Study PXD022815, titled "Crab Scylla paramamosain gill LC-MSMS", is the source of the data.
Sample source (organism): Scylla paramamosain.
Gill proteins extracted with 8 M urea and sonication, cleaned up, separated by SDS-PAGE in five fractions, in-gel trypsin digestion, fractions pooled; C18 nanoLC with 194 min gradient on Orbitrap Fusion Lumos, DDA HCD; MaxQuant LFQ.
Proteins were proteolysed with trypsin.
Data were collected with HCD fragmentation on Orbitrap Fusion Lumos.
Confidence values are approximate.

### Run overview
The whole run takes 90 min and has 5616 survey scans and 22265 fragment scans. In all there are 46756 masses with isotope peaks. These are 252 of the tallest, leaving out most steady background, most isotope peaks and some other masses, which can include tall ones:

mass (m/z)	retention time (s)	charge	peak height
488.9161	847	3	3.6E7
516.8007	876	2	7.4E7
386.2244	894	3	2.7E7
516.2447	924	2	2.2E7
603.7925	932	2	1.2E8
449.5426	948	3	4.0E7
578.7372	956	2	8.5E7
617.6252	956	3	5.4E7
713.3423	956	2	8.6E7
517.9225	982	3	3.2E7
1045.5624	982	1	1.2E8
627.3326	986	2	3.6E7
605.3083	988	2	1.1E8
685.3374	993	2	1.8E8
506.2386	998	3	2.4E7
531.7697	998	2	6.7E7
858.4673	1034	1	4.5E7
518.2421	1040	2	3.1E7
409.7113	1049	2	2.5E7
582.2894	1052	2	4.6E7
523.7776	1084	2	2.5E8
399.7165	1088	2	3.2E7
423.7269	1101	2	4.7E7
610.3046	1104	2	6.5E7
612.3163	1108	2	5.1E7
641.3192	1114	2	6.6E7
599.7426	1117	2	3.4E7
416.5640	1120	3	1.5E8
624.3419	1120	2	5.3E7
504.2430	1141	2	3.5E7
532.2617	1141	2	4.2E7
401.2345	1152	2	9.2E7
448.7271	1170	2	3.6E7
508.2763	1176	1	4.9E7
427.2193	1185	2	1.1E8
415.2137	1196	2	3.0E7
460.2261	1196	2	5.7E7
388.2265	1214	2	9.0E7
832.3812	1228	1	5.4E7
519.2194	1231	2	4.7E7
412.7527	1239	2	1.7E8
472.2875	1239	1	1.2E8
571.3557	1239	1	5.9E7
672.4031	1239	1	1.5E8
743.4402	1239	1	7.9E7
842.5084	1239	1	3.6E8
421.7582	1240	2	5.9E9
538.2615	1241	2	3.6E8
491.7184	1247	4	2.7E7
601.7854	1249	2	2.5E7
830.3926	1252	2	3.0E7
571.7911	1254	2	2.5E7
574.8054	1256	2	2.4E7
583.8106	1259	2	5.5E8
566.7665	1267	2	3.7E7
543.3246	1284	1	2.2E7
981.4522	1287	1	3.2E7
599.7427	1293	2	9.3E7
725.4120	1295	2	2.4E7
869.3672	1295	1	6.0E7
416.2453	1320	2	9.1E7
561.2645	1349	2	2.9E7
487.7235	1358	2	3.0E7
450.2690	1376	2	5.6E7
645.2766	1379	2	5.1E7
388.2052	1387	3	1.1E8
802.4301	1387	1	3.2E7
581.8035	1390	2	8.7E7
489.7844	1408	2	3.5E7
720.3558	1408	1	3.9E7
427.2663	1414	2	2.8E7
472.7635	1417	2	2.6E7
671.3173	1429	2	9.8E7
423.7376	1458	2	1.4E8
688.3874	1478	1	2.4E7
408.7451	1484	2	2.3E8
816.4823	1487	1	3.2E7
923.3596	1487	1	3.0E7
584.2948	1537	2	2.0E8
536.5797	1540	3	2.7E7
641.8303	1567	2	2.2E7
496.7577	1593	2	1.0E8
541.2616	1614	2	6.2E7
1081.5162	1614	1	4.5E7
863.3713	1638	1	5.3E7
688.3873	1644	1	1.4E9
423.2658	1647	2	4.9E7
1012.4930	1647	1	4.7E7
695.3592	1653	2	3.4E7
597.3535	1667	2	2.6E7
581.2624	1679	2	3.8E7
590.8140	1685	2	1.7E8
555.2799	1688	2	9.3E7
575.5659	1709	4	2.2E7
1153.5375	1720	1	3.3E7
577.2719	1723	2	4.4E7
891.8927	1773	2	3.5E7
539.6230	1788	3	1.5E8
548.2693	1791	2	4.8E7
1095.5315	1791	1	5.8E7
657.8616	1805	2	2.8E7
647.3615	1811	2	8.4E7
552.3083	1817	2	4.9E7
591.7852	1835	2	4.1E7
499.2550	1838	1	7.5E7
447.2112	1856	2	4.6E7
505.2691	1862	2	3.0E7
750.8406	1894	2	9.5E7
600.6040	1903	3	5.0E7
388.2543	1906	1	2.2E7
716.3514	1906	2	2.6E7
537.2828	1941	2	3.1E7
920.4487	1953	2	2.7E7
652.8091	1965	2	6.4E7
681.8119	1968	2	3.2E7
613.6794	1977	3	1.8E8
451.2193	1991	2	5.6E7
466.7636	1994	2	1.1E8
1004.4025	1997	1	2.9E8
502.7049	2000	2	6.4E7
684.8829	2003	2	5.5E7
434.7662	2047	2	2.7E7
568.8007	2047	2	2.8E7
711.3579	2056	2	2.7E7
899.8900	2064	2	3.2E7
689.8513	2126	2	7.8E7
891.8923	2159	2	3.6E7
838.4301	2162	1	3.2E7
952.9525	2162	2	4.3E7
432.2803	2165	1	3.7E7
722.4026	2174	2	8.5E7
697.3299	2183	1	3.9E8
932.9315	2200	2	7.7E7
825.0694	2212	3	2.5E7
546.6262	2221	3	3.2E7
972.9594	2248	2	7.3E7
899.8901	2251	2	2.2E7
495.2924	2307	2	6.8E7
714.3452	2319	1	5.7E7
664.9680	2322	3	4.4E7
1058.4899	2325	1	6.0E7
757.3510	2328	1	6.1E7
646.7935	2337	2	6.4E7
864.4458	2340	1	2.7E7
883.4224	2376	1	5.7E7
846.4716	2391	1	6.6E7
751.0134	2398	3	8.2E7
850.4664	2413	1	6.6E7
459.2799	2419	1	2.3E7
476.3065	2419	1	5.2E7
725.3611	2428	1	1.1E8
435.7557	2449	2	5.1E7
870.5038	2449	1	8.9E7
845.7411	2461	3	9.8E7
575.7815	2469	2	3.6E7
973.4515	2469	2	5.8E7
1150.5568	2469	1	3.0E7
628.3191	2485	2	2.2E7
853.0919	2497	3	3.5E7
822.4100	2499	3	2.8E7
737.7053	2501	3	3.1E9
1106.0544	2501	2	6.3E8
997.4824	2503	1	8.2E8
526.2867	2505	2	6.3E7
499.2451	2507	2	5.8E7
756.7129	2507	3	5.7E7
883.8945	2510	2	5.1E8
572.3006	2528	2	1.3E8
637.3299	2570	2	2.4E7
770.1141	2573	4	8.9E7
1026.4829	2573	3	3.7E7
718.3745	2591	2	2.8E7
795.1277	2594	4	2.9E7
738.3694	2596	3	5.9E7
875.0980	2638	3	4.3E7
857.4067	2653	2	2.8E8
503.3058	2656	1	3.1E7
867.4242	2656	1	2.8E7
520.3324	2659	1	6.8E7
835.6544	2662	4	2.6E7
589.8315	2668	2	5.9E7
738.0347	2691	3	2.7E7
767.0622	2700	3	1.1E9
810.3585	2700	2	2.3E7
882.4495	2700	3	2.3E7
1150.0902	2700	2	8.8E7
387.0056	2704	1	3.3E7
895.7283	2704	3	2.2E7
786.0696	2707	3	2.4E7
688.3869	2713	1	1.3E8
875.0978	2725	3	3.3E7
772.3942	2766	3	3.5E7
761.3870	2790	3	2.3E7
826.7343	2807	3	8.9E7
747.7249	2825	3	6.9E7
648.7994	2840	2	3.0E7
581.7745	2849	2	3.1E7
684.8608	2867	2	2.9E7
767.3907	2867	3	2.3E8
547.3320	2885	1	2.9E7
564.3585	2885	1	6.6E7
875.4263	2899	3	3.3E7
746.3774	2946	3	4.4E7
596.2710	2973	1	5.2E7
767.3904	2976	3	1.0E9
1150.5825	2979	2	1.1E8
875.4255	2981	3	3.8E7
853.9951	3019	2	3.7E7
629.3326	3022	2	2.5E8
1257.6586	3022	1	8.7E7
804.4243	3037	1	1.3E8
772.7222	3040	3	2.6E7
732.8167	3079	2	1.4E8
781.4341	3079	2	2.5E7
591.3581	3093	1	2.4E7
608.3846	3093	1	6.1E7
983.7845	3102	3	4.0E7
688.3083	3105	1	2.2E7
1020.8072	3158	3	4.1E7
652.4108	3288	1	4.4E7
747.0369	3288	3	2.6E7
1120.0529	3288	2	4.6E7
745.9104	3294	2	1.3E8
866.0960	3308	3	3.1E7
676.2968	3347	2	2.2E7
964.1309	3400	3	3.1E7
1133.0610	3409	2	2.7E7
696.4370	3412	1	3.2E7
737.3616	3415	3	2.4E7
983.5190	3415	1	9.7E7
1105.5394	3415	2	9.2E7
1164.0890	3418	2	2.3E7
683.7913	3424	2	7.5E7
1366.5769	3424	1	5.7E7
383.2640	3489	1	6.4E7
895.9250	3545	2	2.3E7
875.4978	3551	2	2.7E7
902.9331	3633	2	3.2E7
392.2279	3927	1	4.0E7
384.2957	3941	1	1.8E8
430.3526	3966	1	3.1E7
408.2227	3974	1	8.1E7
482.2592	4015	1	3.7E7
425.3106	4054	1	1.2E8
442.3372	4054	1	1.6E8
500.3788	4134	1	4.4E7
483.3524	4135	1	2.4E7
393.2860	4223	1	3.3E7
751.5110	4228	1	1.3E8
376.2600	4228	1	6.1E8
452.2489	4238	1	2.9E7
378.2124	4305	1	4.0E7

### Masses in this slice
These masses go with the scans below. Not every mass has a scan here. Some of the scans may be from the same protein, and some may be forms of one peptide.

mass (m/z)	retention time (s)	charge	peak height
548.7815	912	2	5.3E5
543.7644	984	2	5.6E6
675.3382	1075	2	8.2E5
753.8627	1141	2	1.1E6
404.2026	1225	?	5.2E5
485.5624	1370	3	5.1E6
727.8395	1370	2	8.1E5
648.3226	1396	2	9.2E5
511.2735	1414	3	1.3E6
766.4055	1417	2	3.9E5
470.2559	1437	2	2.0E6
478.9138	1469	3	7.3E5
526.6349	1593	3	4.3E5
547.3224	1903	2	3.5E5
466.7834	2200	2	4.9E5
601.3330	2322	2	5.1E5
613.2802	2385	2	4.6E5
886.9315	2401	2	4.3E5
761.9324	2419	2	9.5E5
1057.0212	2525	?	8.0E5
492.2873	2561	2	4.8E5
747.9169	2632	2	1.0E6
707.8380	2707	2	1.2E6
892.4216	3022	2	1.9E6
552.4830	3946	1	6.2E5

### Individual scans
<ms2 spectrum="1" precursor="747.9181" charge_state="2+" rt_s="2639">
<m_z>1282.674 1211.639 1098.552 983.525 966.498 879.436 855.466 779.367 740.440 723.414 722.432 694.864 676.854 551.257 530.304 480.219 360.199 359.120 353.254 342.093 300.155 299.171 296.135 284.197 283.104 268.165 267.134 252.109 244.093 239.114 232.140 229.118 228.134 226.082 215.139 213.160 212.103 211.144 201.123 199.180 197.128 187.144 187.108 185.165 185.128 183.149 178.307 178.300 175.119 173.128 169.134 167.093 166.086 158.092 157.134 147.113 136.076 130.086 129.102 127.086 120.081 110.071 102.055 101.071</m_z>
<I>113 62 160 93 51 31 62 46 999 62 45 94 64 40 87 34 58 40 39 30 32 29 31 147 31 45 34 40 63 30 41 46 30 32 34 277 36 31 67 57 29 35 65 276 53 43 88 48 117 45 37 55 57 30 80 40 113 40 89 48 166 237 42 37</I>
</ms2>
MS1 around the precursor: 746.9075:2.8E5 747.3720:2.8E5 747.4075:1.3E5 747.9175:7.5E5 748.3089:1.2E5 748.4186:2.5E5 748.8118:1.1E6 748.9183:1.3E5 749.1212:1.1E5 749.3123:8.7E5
Labelled peaks: y1 = 175.119 | y2 = 232.140 | y3 = 360.199 | y5 = 530.304 | y7 = 740.440 | y8 = 855.466 | y9 = 983.525 | y10 = 1098.552 | y11 = 1211.639 | y12 = 1282.674 | b2 = 213.160 | b3 = 284.197 | y1-NH3 = 158.092 | y7-NH3 = 723.414 | y9-NH3 = 966.498 | a2 = 185.165 | int. IA-CO = 157.134 | int. PL-CO = 183.149 | int. IA = 185.128 | int. ID-CO = 201.123 | int. PL = 211.144 | int. ID = 229.118 | int. DQ = 244.093 | int. PLG = 268.165 | int. GIQ = 299.171 | int. AID = 300.155 | int. DQD = 359.120 | imm(Q) = 101.071
Candidate peptides:
#1 VIAIDQDPLGIQGR - 0.99
From: a variant or close relative of Alpha-galactosidase (O3P69_012540, A0AAW0SID6)

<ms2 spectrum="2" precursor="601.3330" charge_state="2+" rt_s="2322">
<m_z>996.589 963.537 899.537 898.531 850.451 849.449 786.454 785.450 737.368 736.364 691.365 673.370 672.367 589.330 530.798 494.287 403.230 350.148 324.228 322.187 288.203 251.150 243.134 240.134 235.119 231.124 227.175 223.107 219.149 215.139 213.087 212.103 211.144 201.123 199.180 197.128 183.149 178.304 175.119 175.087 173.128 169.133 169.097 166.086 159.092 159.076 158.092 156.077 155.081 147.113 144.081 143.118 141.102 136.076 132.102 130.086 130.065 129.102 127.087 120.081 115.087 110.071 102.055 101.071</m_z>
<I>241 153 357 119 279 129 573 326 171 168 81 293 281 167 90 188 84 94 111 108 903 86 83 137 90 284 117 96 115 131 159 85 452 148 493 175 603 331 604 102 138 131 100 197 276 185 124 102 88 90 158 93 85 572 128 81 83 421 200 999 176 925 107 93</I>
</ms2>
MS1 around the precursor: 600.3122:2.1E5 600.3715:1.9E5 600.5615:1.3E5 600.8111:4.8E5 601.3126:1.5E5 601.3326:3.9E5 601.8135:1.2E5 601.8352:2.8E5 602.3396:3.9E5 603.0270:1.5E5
Labelled peaks: y1 = 175.119 | y2 = 288.203 | y3 = 403.230 | y5 = 589.330 | y6 = 736.364 | y7 = 849.449 | b3 = 240.134 | y1-NH3 = 158.092 | y6-CH4SO = 672.367 | y7-CH4SO = 785.450 | y8-CH4SO = 898.531 | a2 = 115.087
Candidate peptides:
#1 AAPLLM(ox)SVDLR - 0.65
#2 AAPLIM(ox)SVDLR - 0.35
From: Alpha-galactosidase (O3P69_012540, A0AAW0SID6)

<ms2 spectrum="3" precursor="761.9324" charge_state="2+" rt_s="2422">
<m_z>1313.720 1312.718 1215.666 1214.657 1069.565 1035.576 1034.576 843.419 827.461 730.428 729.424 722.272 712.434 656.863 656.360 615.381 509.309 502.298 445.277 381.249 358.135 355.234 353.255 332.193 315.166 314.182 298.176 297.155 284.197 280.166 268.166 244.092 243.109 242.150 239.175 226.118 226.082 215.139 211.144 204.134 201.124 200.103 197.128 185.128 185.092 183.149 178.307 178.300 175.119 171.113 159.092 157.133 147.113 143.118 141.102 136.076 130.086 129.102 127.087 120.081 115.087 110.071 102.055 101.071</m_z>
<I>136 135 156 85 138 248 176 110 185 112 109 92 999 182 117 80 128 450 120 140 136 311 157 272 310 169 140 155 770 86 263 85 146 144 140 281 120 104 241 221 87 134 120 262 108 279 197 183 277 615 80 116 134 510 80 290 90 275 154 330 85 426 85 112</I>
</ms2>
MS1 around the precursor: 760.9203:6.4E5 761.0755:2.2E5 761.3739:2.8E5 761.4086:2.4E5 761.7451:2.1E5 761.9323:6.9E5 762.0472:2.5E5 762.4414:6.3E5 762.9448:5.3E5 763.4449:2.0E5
Labelled peaks: y1 = 147.113 | y2 = 204.134 | y3 = 332.193 | y4 = 445.277 | y5 = 502.298 | y6 = 615.381 | y7 = 712.434 | y8 = 827.461 | y10 = 1069.565 | b2 = 171.113 | b3 = 284.197 | b4 = 355.234 | y1-H2O = 129.102 | y1-NH3 = 130.086 | y3-H2O = 314.182 | y3-NH3 = 315.166 | a2 = 143.118 | int. PLG = 268.166 | int. NQD = 358.135 | int. PLGL = 381.249 | int. PLGLQ = 509.309 | imm(Q) = 101.071
Candidate peptides:
#1 AVIAVNQDPLGLQGK - 0.99
From: Alpha-galactosidase (O3P69_012540, A0AAW0SID6)

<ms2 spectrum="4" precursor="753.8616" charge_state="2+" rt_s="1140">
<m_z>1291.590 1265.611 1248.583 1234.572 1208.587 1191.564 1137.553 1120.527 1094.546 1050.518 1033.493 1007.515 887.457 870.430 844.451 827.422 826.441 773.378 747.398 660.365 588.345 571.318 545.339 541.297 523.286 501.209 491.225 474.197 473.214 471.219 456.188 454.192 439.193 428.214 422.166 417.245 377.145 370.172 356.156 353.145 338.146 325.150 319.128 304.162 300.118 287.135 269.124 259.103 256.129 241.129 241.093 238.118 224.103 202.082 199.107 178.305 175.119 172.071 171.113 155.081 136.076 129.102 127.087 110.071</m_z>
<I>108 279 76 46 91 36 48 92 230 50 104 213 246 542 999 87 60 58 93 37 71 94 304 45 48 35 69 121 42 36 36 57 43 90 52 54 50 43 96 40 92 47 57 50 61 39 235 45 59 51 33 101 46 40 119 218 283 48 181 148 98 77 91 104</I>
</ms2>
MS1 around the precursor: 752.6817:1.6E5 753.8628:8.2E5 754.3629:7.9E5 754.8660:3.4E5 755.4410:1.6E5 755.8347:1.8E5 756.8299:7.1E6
Labelled peaks: -
Candidate peptides: unknown

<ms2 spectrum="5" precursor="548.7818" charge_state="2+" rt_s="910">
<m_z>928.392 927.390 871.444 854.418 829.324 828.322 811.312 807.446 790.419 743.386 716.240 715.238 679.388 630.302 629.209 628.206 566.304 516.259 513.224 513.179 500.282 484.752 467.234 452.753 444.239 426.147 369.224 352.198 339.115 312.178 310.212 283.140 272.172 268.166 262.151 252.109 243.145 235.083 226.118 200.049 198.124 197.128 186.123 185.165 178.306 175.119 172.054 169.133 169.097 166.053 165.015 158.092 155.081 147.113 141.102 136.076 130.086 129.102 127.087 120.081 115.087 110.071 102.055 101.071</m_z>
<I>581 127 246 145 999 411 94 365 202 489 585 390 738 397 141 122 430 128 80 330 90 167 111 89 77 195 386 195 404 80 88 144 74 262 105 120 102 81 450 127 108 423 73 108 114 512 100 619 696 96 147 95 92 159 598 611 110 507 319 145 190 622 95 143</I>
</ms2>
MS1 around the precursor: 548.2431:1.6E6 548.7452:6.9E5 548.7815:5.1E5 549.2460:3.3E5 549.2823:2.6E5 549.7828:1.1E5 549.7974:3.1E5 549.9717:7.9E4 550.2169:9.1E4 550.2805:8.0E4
Labelled peaks: y1 = 175.119 | y2 = 272.172 | y3 = 369.224 | y4 = 516.259 | y5 = 630.302 | y6 = 743.386 | y7 = 871.444 | y8^2 = 484.752 | b3 = 226.118 | y1-NH3 = 158.092 | y3-NH3 = 352.198 | y5-CH4SO = 566.304 | y6-CH4SO = 679.388 | y7-CH4SO = 807.446 | y7-NH3 = 854.418 | y8-CH4SO^2 = 452.753 | a2 = 101.071 | a3 = 198.124 | int. GPQ = 283.140
Candidate peptides:
#1 AGPQLNM(ox)PPR - 0.99
From: Sm protein B (O3P69_005576, A0AAW0U874)

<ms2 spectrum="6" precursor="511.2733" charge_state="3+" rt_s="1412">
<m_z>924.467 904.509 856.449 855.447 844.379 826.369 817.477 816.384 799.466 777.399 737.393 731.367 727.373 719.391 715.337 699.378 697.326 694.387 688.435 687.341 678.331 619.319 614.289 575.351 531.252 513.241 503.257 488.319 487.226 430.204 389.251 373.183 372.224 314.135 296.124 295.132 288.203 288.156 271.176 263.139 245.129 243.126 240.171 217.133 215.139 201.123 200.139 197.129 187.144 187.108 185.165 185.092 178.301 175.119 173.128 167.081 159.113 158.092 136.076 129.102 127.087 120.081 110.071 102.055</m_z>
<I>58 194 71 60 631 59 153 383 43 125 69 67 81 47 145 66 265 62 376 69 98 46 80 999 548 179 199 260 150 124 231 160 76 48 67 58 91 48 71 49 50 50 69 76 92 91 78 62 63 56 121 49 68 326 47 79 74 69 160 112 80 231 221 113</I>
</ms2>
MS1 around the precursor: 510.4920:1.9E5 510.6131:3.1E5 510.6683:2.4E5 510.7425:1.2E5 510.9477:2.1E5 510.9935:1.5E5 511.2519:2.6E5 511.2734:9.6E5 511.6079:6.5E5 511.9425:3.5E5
Labelled peaks: y1 = 175.119 | y2 = 288.203 | y3 = 389.251 | y4 = 488.319 | y5 = 575.351 | y6 = 688.435 | y7 = 817.477 | y8 = 904.509 | b3 = 373.183 | b4 = 430.204 | b5 = 531.252 | b7 = 715.337 | b8 = 844.379 | y1-NH3 = 158.092 | y2-NH3 = 271.176 | y3-NH3 = 372.224 | y7-H2O = 799.466 | b5-H2O = 513.241 | b7-H2O = 697.326 | b8-H2O = 826.369 | a5 = 503.257 | a7 = 687.341 | a8 = 816.384 | int. SV-CO = 159.113 | int. PS-H2O = 167.081 | int. IS-CO = 173.128 | int. PS = 185.092 | int. SV = 187.108 | int. TL-CO = 187.144 | int. TL-H2O = 197.129 | int. IS = 201.123 | int. TL = 215.139 | int. SVT = 288.156 | int. PSE-H2O = 296.124 | int. PSE = 314.135 | imm(E) = 102.055
Candidate peptides:
#1 RTDGTPSEISVTLR - 0.99
From: Alpha-galactosidase (O3P69_012540, A0AAW0SID6)

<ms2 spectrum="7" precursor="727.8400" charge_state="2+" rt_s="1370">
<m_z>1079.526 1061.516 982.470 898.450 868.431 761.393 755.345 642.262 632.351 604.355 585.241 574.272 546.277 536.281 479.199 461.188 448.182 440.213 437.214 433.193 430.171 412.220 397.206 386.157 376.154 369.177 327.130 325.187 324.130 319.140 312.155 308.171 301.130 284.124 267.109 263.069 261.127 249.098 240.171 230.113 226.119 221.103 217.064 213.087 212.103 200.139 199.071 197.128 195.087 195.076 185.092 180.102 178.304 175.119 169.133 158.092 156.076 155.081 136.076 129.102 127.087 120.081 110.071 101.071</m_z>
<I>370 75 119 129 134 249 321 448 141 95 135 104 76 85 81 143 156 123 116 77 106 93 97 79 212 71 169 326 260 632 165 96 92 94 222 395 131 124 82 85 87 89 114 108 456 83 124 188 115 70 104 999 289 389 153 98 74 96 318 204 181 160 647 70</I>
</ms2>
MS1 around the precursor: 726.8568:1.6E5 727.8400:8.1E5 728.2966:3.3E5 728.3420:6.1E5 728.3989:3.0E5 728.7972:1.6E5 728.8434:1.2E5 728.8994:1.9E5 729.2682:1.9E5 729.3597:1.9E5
Labelled peaks: y2 = 319.140 | y3 = 448.182 | y4 = 585.241 | y5 = 642.262 | y6 = 755.345 | y7 = 868.431 | y8 = 982.470 | y9 = 1079.526 | b2 = 261.127 | b3 = 376.154 | y2-H2O = 301.130 | y3-H2O = 430.171 | y9-H2O = 1061.516 | b2-CH4SO = 197.128 | b3-CH4SO = 312.155 | int. IGH = 308.171 | int. GHE = 324.130 | int. PNI = 325.187 | int. DPN = 327.130 | int. IGHE = 437.214 | int. DPNI = 440.213 | int. GHEH = 461.188 | int. PNIIGH = 632.351 | imm(H) = 110.071 | imm(Y) = 136.076
Candidate peptides:
#1 IM(ox)DPNIIGHEHY - 0.99
From: ATP synthase subunit beta (O3P69_008867, A0AAW0TPS3)

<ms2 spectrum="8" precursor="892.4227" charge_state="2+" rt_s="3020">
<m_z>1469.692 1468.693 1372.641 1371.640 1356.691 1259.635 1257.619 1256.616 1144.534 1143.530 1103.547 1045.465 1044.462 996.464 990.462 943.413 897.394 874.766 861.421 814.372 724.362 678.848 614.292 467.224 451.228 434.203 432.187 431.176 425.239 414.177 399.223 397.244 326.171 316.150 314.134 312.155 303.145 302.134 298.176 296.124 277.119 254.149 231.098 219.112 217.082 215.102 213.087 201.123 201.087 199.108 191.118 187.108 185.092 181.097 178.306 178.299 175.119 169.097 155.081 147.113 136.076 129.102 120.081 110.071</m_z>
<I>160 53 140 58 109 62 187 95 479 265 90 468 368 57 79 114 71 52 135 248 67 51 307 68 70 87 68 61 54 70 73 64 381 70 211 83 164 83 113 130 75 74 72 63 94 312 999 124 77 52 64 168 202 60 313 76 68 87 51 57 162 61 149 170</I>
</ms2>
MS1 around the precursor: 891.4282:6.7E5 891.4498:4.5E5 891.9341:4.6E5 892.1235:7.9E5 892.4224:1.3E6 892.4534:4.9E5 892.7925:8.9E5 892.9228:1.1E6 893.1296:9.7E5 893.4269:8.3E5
Labelled peaks: y3 = 451.228 | y4 = 614.292 | y6 = 814.372 | y7 = 943.413 | y8 = 1044.462 | y9 = 1143.530 | y10 = 1256.616 | y11 = 1371.640 | y12 = 1468.693 | b2 = 215.102 | b3 = 316.150 | y2-H2O = 277.119 | y3-NH3 = 434.203 | a2 = 187.108 | int. DTP-H2O = 296.124 | int. TEA = 302.134 | int. DTP = 314.134 | int. PDI = 326.171 | int. PDIV = 425.239 | int. TEAE = 431.176 | imm(F) = 120.081 | imm(Y) = 136.076 | y8 iso1 = 1045.465
Candidate peptides:
#1 VDTPDIVTEAEYREF - 0.99
From: Farnesoic acid O-methyl transferase domain-containing protein (O3P69_006793, A0AAW0U204)

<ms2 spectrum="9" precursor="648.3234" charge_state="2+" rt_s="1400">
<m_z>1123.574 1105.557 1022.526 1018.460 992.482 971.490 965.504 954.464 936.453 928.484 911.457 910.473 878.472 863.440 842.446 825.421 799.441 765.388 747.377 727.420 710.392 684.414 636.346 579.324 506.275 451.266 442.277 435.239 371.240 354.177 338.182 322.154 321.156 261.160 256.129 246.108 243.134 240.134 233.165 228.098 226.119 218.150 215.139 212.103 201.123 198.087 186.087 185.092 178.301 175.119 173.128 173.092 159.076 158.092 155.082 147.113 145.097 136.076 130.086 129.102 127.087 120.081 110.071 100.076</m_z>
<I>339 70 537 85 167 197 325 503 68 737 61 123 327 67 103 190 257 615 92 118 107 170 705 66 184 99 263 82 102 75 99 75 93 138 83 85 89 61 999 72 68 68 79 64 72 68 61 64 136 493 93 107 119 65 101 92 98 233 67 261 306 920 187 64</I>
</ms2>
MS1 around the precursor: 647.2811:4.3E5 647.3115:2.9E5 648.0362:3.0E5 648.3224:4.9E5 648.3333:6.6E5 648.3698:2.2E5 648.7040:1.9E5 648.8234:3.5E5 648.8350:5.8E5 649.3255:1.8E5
Labelled peaks: -
Candidate peptides: none found

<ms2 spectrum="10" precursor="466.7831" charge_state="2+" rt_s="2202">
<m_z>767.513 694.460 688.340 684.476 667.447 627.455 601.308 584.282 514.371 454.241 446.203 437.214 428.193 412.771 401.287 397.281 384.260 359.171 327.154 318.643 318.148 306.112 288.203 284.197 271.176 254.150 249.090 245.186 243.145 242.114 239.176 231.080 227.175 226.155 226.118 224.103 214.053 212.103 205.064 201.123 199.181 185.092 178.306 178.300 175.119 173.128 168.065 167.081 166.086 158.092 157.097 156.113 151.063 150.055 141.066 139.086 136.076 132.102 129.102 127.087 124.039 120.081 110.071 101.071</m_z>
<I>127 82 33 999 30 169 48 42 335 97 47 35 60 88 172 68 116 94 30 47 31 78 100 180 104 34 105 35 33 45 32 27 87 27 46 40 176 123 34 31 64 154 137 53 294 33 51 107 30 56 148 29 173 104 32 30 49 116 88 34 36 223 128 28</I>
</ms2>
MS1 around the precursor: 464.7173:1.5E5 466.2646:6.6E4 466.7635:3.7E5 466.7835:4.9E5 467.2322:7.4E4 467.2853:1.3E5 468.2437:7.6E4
Labelled peaks: y1 = 175.119 | y2 = 288.203 | y3 = 401.287 | y4 = 514.371 | y5 = 627.455 | y6 = 684.476 | b2 = 249.090 | b3 = 306.112 | y1-NH3 = 158.092 | y2-NH3 = 271.176 | y3-NH3 = 384.260 | y6-NH3 = 667.447 | y7-CH4SO = 767.513 | b2-CH4SO = 185.092 | b2-H2O = 231.080 | b3-CH4SO = 242.114 | int. LL-CO = 199.181 | int. M(ox)G = 205.064 | int. LL = 227.175 | int. GLL = 284.197 | int. M(ox)GL = 318.148 | int. GLLL = 397.281
Candidate peptides:
#1 TM(ox)GLLLLR - 0.99
From: Sm protein B (O3P69_005576, A0AAW0U874)

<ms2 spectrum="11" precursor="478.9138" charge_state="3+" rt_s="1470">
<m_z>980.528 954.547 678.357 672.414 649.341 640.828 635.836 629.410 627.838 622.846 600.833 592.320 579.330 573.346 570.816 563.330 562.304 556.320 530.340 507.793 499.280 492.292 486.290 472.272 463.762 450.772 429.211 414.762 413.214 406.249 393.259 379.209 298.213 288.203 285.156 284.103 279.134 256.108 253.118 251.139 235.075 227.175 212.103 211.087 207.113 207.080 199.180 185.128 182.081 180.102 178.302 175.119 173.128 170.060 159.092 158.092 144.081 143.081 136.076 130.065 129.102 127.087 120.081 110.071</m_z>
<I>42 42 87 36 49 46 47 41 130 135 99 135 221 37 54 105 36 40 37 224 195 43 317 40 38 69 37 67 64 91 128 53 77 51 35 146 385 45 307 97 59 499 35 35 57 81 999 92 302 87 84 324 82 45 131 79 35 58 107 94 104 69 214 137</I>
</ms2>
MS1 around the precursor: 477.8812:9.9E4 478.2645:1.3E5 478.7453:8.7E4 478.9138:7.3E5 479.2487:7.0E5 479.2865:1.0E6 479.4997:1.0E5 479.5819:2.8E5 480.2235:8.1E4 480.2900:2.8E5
Labelled peaks: y1 = 175.119 | y2 = 288.203 | y4 = 530.340 | y5 = 629.410 | y6^2 = 393.259 | y7^2 = 450.772 | y8^2 = 486.290 | y9^2 = 579.330 | y10^2 = 622.846 | y1-NH3 = 158.092 | y8-NH3 = 954.547 | y9-NH3^2 = 570.816 | imm(W) = 159.092
Candidate peptides:
#1 (carb)-M(ox)SWADRVNKLR - 0.75
#2 M(ox)SWADRVNK(carb)LR - 0.10
#3 none of these - 0.15
From: CPR type cuticle protein (O3P69_013164, A0AAW0U1Z9)

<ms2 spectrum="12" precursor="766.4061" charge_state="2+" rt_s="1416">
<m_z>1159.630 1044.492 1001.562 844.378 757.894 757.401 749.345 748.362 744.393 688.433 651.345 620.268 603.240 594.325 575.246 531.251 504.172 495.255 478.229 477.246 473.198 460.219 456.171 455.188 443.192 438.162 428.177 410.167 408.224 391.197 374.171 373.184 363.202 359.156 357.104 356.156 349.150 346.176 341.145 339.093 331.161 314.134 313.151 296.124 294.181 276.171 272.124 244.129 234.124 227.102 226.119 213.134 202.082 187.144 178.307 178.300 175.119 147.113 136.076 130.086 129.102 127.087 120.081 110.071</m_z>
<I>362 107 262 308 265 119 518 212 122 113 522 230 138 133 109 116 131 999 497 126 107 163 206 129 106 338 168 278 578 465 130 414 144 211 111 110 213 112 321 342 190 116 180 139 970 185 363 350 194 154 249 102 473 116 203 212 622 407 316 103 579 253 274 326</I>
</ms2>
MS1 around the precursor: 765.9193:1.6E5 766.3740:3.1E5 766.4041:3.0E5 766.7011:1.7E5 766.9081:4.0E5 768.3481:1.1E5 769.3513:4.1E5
The same neutral mass as scan 6, at another charge and at about the same time. Recurring here: scan 6's b3, b5, b8, y1 and y6.
Labelled peaks: y1 = 175.119 | y6 = 688.433 | y9 = 1001.562 | y11 = 1159.630 | b3 = 373.184 | b5 = 531.251 | b8 = 844.378 | b10 = 1044.492 | b3-NH3 = 356.156 | precursor-H2O^2 = 757.401 | precursor-NH3^2 = 757.894
Candidate peptides:
#1 RTDGTPSEISVTLR - 0.90
From: Alpha-galactosidase (O3P69_012540, A0AAW0SID6)

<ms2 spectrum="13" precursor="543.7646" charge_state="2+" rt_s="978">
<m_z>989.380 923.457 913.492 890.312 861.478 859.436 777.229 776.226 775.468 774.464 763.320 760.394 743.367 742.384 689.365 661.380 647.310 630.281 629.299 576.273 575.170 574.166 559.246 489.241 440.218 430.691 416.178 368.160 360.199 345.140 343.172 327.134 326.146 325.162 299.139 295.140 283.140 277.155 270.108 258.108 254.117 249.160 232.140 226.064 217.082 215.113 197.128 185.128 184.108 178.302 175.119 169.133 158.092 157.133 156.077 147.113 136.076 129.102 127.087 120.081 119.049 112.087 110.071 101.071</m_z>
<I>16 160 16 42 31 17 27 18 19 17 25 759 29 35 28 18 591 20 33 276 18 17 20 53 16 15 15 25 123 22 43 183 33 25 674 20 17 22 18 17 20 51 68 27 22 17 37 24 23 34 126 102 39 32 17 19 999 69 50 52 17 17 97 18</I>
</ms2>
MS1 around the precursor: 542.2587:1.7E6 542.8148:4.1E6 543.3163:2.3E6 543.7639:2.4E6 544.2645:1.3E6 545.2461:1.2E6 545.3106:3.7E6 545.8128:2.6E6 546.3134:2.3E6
Labelled peaks: y1 = 175.119 | y2 = 232.140 | y3 = 360.199 | y4 = 489.241 | y5 = 576.273 | y6 = 647.310 | y7 = 760.394 | y8 = 923.457 | b2 = 327.134 | b3 = 440.218 | y1-NH3 = 158.092 | y2-NH3 = 215.113 | y3-NH3 = 343.172 | y5-NH3 = 559.246 | y6-H2O = 629.299 | y6-NH3 = 630.281 | y7-H2O = 742.384 | y7-NH3 = 743.367 | a2 = 299.139 | int. LA-CO = 157.133 | int. LA = 185.128 | int. SE = 217.082 | int. YL-CO = 249.160 | int. EQ = 258.108 | int. YL = 277.155 | int. SEQ = 345.140 | int. ASEQ = 416.178 | imm(Q) = 101.071 | imm(R-NH3) = 112.087 | imm(Y) = 136.076
Candidate peptides:
#1 YYLASEQGR - 0.99
From: CPR type cuticle protein (O3P69_013164, A0AAW0U1Z9)

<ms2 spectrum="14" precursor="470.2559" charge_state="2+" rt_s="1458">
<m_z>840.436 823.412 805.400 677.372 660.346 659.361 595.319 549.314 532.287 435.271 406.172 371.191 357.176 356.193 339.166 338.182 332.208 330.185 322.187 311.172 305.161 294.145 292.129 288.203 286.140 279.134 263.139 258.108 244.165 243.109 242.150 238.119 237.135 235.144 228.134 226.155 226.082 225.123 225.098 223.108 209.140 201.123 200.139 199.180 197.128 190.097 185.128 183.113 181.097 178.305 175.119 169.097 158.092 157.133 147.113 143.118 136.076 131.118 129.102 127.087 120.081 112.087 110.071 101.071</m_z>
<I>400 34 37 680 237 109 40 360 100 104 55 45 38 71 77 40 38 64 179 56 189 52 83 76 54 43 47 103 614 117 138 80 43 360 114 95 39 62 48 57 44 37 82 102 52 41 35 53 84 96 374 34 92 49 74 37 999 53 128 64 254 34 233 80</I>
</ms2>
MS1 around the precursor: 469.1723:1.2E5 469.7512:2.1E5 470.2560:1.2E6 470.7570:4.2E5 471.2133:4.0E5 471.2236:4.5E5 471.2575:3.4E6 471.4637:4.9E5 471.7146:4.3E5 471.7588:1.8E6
Labelled peaks: y1 = 175.119 | y2 = 322.187 | y3 = 435.271 | y4 = 549.314 | y5 = 677.372 | y6 = 840.436 | b2 = 263.139 | y1-NH3 = 158.092 | y2-NH3 = 305.161 | y4-NH3 = 532.287 | y5-NH3 = 660.346 | y6-NH3 = 823.412 | a2 = 235.144 | int. NI-CO = 200.139 | int. NI = 228.134 | int. QN = 243.109 | int. YQ = 292.129 | int. QNI = 356.193 | int. YQN = 406.172 | imm(Q) = 101.071 | imm(R-NH3) = 112.087 | imm(F) = 120.081 | imm(Y) = 136.076
Candidate peptides:
#1 VYQNIFR - 0.98
From: Complex III subunit 9 (O3P69_019418, A0AAW0SWL8)

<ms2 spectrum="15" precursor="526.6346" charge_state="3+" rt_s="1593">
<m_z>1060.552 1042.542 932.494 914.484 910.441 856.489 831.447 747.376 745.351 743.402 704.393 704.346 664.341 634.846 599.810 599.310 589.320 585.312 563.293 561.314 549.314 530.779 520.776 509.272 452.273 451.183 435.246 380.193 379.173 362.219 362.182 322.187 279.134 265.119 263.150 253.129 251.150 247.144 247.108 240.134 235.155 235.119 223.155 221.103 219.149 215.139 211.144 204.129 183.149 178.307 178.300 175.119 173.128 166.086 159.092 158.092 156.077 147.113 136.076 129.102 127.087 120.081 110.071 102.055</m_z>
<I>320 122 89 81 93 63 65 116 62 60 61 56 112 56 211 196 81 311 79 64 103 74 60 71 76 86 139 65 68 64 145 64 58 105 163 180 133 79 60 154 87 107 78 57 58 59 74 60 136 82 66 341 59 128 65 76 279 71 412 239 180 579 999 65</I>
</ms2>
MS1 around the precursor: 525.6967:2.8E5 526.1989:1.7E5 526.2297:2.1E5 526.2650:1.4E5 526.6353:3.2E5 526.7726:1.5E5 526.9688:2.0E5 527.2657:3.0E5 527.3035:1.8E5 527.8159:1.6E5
Labelled peaks: -
Candidate peptides: none found

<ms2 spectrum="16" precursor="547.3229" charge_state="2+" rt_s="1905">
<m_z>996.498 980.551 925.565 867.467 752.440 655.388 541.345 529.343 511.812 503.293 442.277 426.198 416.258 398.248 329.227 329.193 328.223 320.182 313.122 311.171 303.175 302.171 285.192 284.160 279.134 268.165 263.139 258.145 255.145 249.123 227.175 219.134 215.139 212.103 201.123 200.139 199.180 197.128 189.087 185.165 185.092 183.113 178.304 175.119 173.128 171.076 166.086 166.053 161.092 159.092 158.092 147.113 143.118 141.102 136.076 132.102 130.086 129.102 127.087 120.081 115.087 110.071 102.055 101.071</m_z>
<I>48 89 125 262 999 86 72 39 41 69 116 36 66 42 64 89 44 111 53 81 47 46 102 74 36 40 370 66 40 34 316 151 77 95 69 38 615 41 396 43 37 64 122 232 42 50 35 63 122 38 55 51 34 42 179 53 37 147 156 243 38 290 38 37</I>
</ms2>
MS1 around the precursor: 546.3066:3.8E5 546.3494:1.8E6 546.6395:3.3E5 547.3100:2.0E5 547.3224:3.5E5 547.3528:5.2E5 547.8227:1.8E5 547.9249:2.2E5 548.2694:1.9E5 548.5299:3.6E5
Labelled peaks: y1 = 175.119 | y3 = 329.193 | y4 = 442.277 | y5 = 541.345 | y6 = 655.388 | y7 = 752.440 | y8 = 867.467 | y9 = 980.551 | b2 = 227.175 | y1-NH3 = 158.092 | y2-NH3 = 255.145 | a2 = 199.180 | int. IGP = 268.165 | int. PNV = 311.171 | int. DPNV = 426.198
Candidate peptides:
#1 ILDPNVIGPR - 0.99
From: a variant or close relative of ATP synthase subunit beta (O3P69_008867, A0AAW0TPS3)

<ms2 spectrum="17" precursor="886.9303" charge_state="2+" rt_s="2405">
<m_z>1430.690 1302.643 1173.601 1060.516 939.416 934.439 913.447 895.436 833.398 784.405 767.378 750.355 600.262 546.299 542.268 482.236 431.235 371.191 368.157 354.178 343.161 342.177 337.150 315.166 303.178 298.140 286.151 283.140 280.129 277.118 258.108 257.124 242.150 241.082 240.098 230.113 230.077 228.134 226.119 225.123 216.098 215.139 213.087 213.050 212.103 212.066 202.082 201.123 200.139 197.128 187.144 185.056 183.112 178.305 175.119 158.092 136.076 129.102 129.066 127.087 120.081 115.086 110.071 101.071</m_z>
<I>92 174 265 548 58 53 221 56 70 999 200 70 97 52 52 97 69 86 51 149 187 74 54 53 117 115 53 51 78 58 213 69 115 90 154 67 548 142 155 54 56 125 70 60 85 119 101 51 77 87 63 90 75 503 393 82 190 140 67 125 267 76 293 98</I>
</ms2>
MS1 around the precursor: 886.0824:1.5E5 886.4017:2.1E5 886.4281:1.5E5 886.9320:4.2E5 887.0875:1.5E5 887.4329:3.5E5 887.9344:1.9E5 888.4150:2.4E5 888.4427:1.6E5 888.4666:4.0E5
Labelled peaks: y1 = 175.119 | y2 = 303.178 | y3 = 431.235 | y6 = 784.405 | y7 = 913.447 | y8 = 1060.516 | y9 = 1173.601 | y10 = 1302.643 | y11 = 1430.690 | b2 = 230.077 | b3 = 343.161 | b5 = 600.262 | y1-NH3 = 158.092 | y2-NH3 = 286.151 | y4-NH3 = 542.268 | y6-NH3 = 767.378 | y7-H2O = 895.436 | b2-H2O = 212.066 | b2-NH3 = 213.050 | a2 = 202.082 | a3 = 315.166 | int. NI-CO = 200.139 | int. PQ = 226.119 | int. NI = 228.134 | int. QE-CO = 230.113 | int. QE-H2O = 240.098 | int. IQ = 242.150 | int. QQ = 257.124 | int. QE = 258.108 | int. FE = 277.118 | int. PQQ = 354.178 | int. IQE = 371.191 | int. PQQQ = 482.236 | imm(Q) = 101.071 | imm(F) = 120.081
Candidate peptides:
#1 DNIQEIFEPQQQQR - 0.99
From: Spaetzle domain-containing protein (O3P69_004765, A0AAW0UCG9)

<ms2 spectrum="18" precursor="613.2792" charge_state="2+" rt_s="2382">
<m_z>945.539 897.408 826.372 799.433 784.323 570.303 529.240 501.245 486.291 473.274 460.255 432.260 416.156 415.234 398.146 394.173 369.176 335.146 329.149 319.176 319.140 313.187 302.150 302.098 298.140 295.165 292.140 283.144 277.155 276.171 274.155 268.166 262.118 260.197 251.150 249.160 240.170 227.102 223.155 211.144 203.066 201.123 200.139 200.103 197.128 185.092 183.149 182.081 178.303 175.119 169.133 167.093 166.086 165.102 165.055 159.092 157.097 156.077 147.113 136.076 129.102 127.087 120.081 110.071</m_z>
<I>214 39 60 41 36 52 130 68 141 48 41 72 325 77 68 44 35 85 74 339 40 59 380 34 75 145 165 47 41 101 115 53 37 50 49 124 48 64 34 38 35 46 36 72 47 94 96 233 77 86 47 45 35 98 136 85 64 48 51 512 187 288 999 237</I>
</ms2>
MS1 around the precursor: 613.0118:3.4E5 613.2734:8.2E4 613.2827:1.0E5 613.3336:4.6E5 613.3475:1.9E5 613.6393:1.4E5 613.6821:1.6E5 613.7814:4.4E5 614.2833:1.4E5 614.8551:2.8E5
Labelled peaks: y1 = 182.081 | y2 = 329.149 | b3 = 416.156 | b4 = 529.240 | b7 = 826.372 | b8 = 897.408 | b3-H2O = 398.146 | a4 = 501.245 | int. PEA = 298.140 | int. PEAA = 369.176 | imm(H) = 110.071 | imm(F) = 120.081 | imm(Y) = 136.076
Candidate peptides:
#1 YDHLPEAAFY - 0.99
From: ATP synthase subunit beta (O3P69_008867, A0AAW0TPS3)

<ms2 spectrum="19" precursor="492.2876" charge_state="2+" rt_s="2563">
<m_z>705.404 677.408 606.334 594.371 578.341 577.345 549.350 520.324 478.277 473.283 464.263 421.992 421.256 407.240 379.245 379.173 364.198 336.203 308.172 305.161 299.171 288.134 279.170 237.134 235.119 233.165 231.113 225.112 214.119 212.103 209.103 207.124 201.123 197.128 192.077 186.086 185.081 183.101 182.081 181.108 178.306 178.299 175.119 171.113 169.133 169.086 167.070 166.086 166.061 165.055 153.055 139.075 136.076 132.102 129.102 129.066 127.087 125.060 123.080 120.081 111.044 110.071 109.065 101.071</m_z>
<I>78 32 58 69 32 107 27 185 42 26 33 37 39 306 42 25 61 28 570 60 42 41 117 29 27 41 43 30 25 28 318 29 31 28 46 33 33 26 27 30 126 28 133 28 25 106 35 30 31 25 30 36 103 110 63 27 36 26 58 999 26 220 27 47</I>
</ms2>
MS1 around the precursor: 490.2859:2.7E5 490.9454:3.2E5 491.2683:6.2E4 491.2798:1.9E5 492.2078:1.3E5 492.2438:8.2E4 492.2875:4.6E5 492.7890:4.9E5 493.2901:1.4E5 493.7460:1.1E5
Labelled peaks: y1 = 132.102 | y2 = 279.170 | b2 = 209.103 | b3 = 308.172 | b4 = 407.240 | b5 = 520.324 | b6 = 577.345 | b7 = 705.404 | a2 = 181.108 | a4 = 379.245 | a6 = 549.350 | a7 = 677.408 | int. LG = 171.113 | int. GQ = 186.086 | int. HV = 237.134 | int. LGQ = 299.171 | int. HVV = 336.203 | imm(Q) = 101.071 | imm(H) = 110.071 | imm(F) = 120.081
Candidate peptides:
#1 AHVVLGQFL - 0.99
From: Barrier-to-autointegration factor-like protein (O3P69_005647, A0AAW0U6K4)

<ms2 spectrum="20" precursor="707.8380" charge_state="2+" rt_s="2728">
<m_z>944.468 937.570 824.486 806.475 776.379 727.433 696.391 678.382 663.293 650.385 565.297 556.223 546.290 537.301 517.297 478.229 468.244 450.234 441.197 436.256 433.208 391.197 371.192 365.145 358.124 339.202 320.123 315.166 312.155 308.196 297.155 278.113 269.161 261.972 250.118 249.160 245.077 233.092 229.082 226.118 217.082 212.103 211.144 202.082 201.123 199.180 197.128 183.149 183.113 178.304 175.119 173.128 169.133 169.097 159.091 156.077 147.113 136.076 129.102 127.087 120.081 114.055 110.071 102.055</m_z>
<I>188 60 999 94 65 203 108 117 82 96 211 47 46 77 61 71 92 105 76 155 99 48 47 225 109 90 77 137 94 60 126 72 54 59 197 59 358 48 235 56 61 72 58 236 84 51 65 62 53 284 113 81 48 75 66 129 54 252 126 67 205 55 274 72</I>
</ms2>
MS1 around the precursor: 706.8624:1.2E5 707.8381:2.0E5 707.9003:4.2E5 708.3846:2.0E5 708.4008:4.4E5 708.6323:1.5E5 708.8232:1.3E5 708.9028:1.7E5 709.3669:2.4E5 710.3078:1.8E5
Labelled peaks: y1 = 147.113 | y6 = 663.293 | y7 = 776.379 | y9 = 944.468 | b1 = 114.055 | b2 = 229.082 | b3 = 358.124 | y1-H2O = 129.102 | imm(E) = 102.055
Candidate peptides:
#1 (ac)-ADEIPALGTDENK - 0.90
From: Farnesoic acid O-methyl transferase domain-containing protein (O3P69_006793, A0AAW0U204)

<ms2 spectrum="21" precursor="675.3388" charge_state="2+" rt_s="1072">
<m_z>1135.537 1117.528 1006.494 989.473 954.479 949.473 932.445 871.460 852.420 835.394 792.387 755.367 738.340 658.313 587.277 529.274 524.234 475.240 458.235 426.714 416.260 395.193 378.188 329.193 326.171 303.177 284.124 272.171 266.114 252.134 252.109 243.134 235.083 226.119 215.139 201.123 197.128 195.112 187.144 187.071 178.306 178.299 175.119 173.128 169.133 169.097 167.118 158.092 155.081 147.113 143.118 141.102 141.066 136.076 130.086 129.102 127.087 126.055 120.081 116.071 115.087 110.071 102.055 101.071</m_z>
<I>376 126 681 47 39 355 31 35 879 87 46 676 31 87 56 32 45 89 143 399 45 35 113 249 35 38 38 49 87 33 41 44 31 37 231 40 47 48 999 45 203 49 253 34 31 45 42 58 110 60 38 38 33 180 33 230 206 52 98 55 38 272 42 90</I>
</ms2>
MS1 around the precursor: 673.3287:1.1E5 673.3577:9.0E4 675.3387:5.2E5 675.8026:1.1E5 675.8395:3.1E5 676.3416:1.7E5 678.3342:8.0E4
Labelled peaks: y1 = 175.119 | y2 = 272.171 | y3 = 329.193 | y4 = 458.235 | y5 = 587.277 | y6 = 658.313 | y7 = 755.367 | y7^2 = 378.188 | y8 = 852.420 | y8^2 = 426.714 | y9 = 949.473 | y9^2 = 475.240 | y10 = 1006.494 | y11 = 1135.537 | b2 = 215.139 | y1-NH3 = 158.092 | y7-NH3 = 738.340 | y8-NH3 = 835.394 | y9-NH3 = 932.445 | y10-NH3 = 989.473 | y11-H2O = 1117.528 | b2-H2O = 197.128 | b3-H2O = 326.171 | a2 = 187.144 | int. GP-CO = 127.087 | int. PA-CO = 141.102 | int. GP = 155.081 | int. PP-CO = 167.118 | int. PA = 169.097 | int. EG = 187.071 | int. PP = 195.112 | int. LE = 243.134 | int. GPP = 252.134 | int. EGP-H2O = 266.114 | int. EGP = 284.124 | int. PPAE = 395.193 | int. PPAEE = 524.234 | imm(E) = 102.055
Candidate peptides:
#1 TLEGPPPAEEGPR - 0.99
From: Sm protein B (O3P69_005576, A0AAW0U874)

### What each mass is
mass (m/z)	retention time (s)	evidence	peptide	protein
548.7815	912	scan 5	AGPQLNM(ox)PPR	Sm protein B (A0AAW0U874)
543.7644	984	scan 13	YYLASEQGR	CPR type cuticle protein (A0AAW0U1Z9)
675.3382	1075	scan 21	TLEGPPPAEEGPR	Sm protein B (A0AAW0U874)
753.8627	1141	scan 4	unknown	-
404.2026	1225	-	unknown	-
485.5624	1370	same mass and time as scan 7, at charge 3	IM(ox)DPNIIGHEHY	ATP synthase subunit beta (A0AAW0TPS3)
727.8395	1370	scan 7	IM(ox)DPNIIGHEHY	ATP synthase subunit beta (A0AAW0TPS3)
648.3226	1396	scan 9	unknown	-
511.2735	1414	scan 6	RTDGTPSEISVTLR	Alpha-galactosidase (A0AAW0SID6)
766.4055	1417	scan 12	RTDGTPSEISVTLR	Alpha-galactosidase (A0AAW0SID6)
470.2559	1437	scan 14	VYQNIFR	Complex III subunit 9 (A0AAW0SWL8)
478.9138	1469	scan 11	(carb)-M(ox)SWADRVNKLR (site uncertain)	CPR type cuticle protein (A0AAW0U1Z9)
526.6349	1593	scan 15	unknown	-
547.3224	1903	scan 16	ILDPNVIGPR	a variant or close relative of ATP synthase subunit beta (A0AAW0TPS3)
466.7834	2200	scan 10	TM(ox)GLLLLR	Sm protein B (A0AAW0U874)
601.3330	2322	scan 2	AAPLLM(ox)SVDLR (I or L uncertain)	Alpha-galactosidase (A0AAW0SID6)
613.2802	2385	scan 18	YDHLPEAAFY	ATP synthase subunit beta (A0AAW0TPS3)
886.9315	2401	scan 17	DNIQEIFEPQQQQR	Spaetzle domain-containing protein (A0AAW0UCG9)
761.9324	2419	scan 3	AVIAVNQDPLGLQGK	Alpha-galactosidase (A0AAW0SID6)
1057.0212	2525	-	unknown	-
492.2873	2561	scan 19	AHVVLGQFL	Barrier-to-autointegration factor-like protein (A0AAW0U6K4)
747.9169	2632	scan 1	VIAIDQDPLGIQGR	a variant or close relative of Alpha-galactosidase (A0AAW0SID6)
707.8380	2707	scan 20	(ac)-ADEIPALGTDENK	Farnesoic acid O-methyl transferase domain-containing protein (A0AAW0U204)
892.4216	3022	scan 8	VDTPDIVTEAEYREF	Farnesoic acid O-methyl transferase domain-containing protein (A0AAW0U204)
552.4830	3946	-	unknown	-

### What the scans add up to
- Scans 1, 2, 3, 6 and 12: 4 peptides of Alpha-galactosidase (O3P69_012540, A0AAW0SID6) or of its close relatives.
- Scans 5, 10 and 21: 3 peptides of Sm protein B (O3P69_005576, A0AAW0U874). These scans cover residues 167-174, 182-194 and 243-252 of its 295 residues.
- Scans 7, 16 and 18: 3 peptides of ATP synthase subunit beta (O3P69_008867, A0AAW0TPS3) or of its close relatives.
- Scans 8 and 20: 2 peptides of Farnesoic acid O-methyl transferase domain-containing protein (O3P69_006793, A0AAW0U204). These scans cover residues 2-14 and 76-90 of its 280 residues.
- Scans 11 and 13: 2 peptides of CPR type cuticle protein (O3P69_013164, A0AAW0U1Z9). These scans cover residues 72-80 and 83-93 of its 146 residues.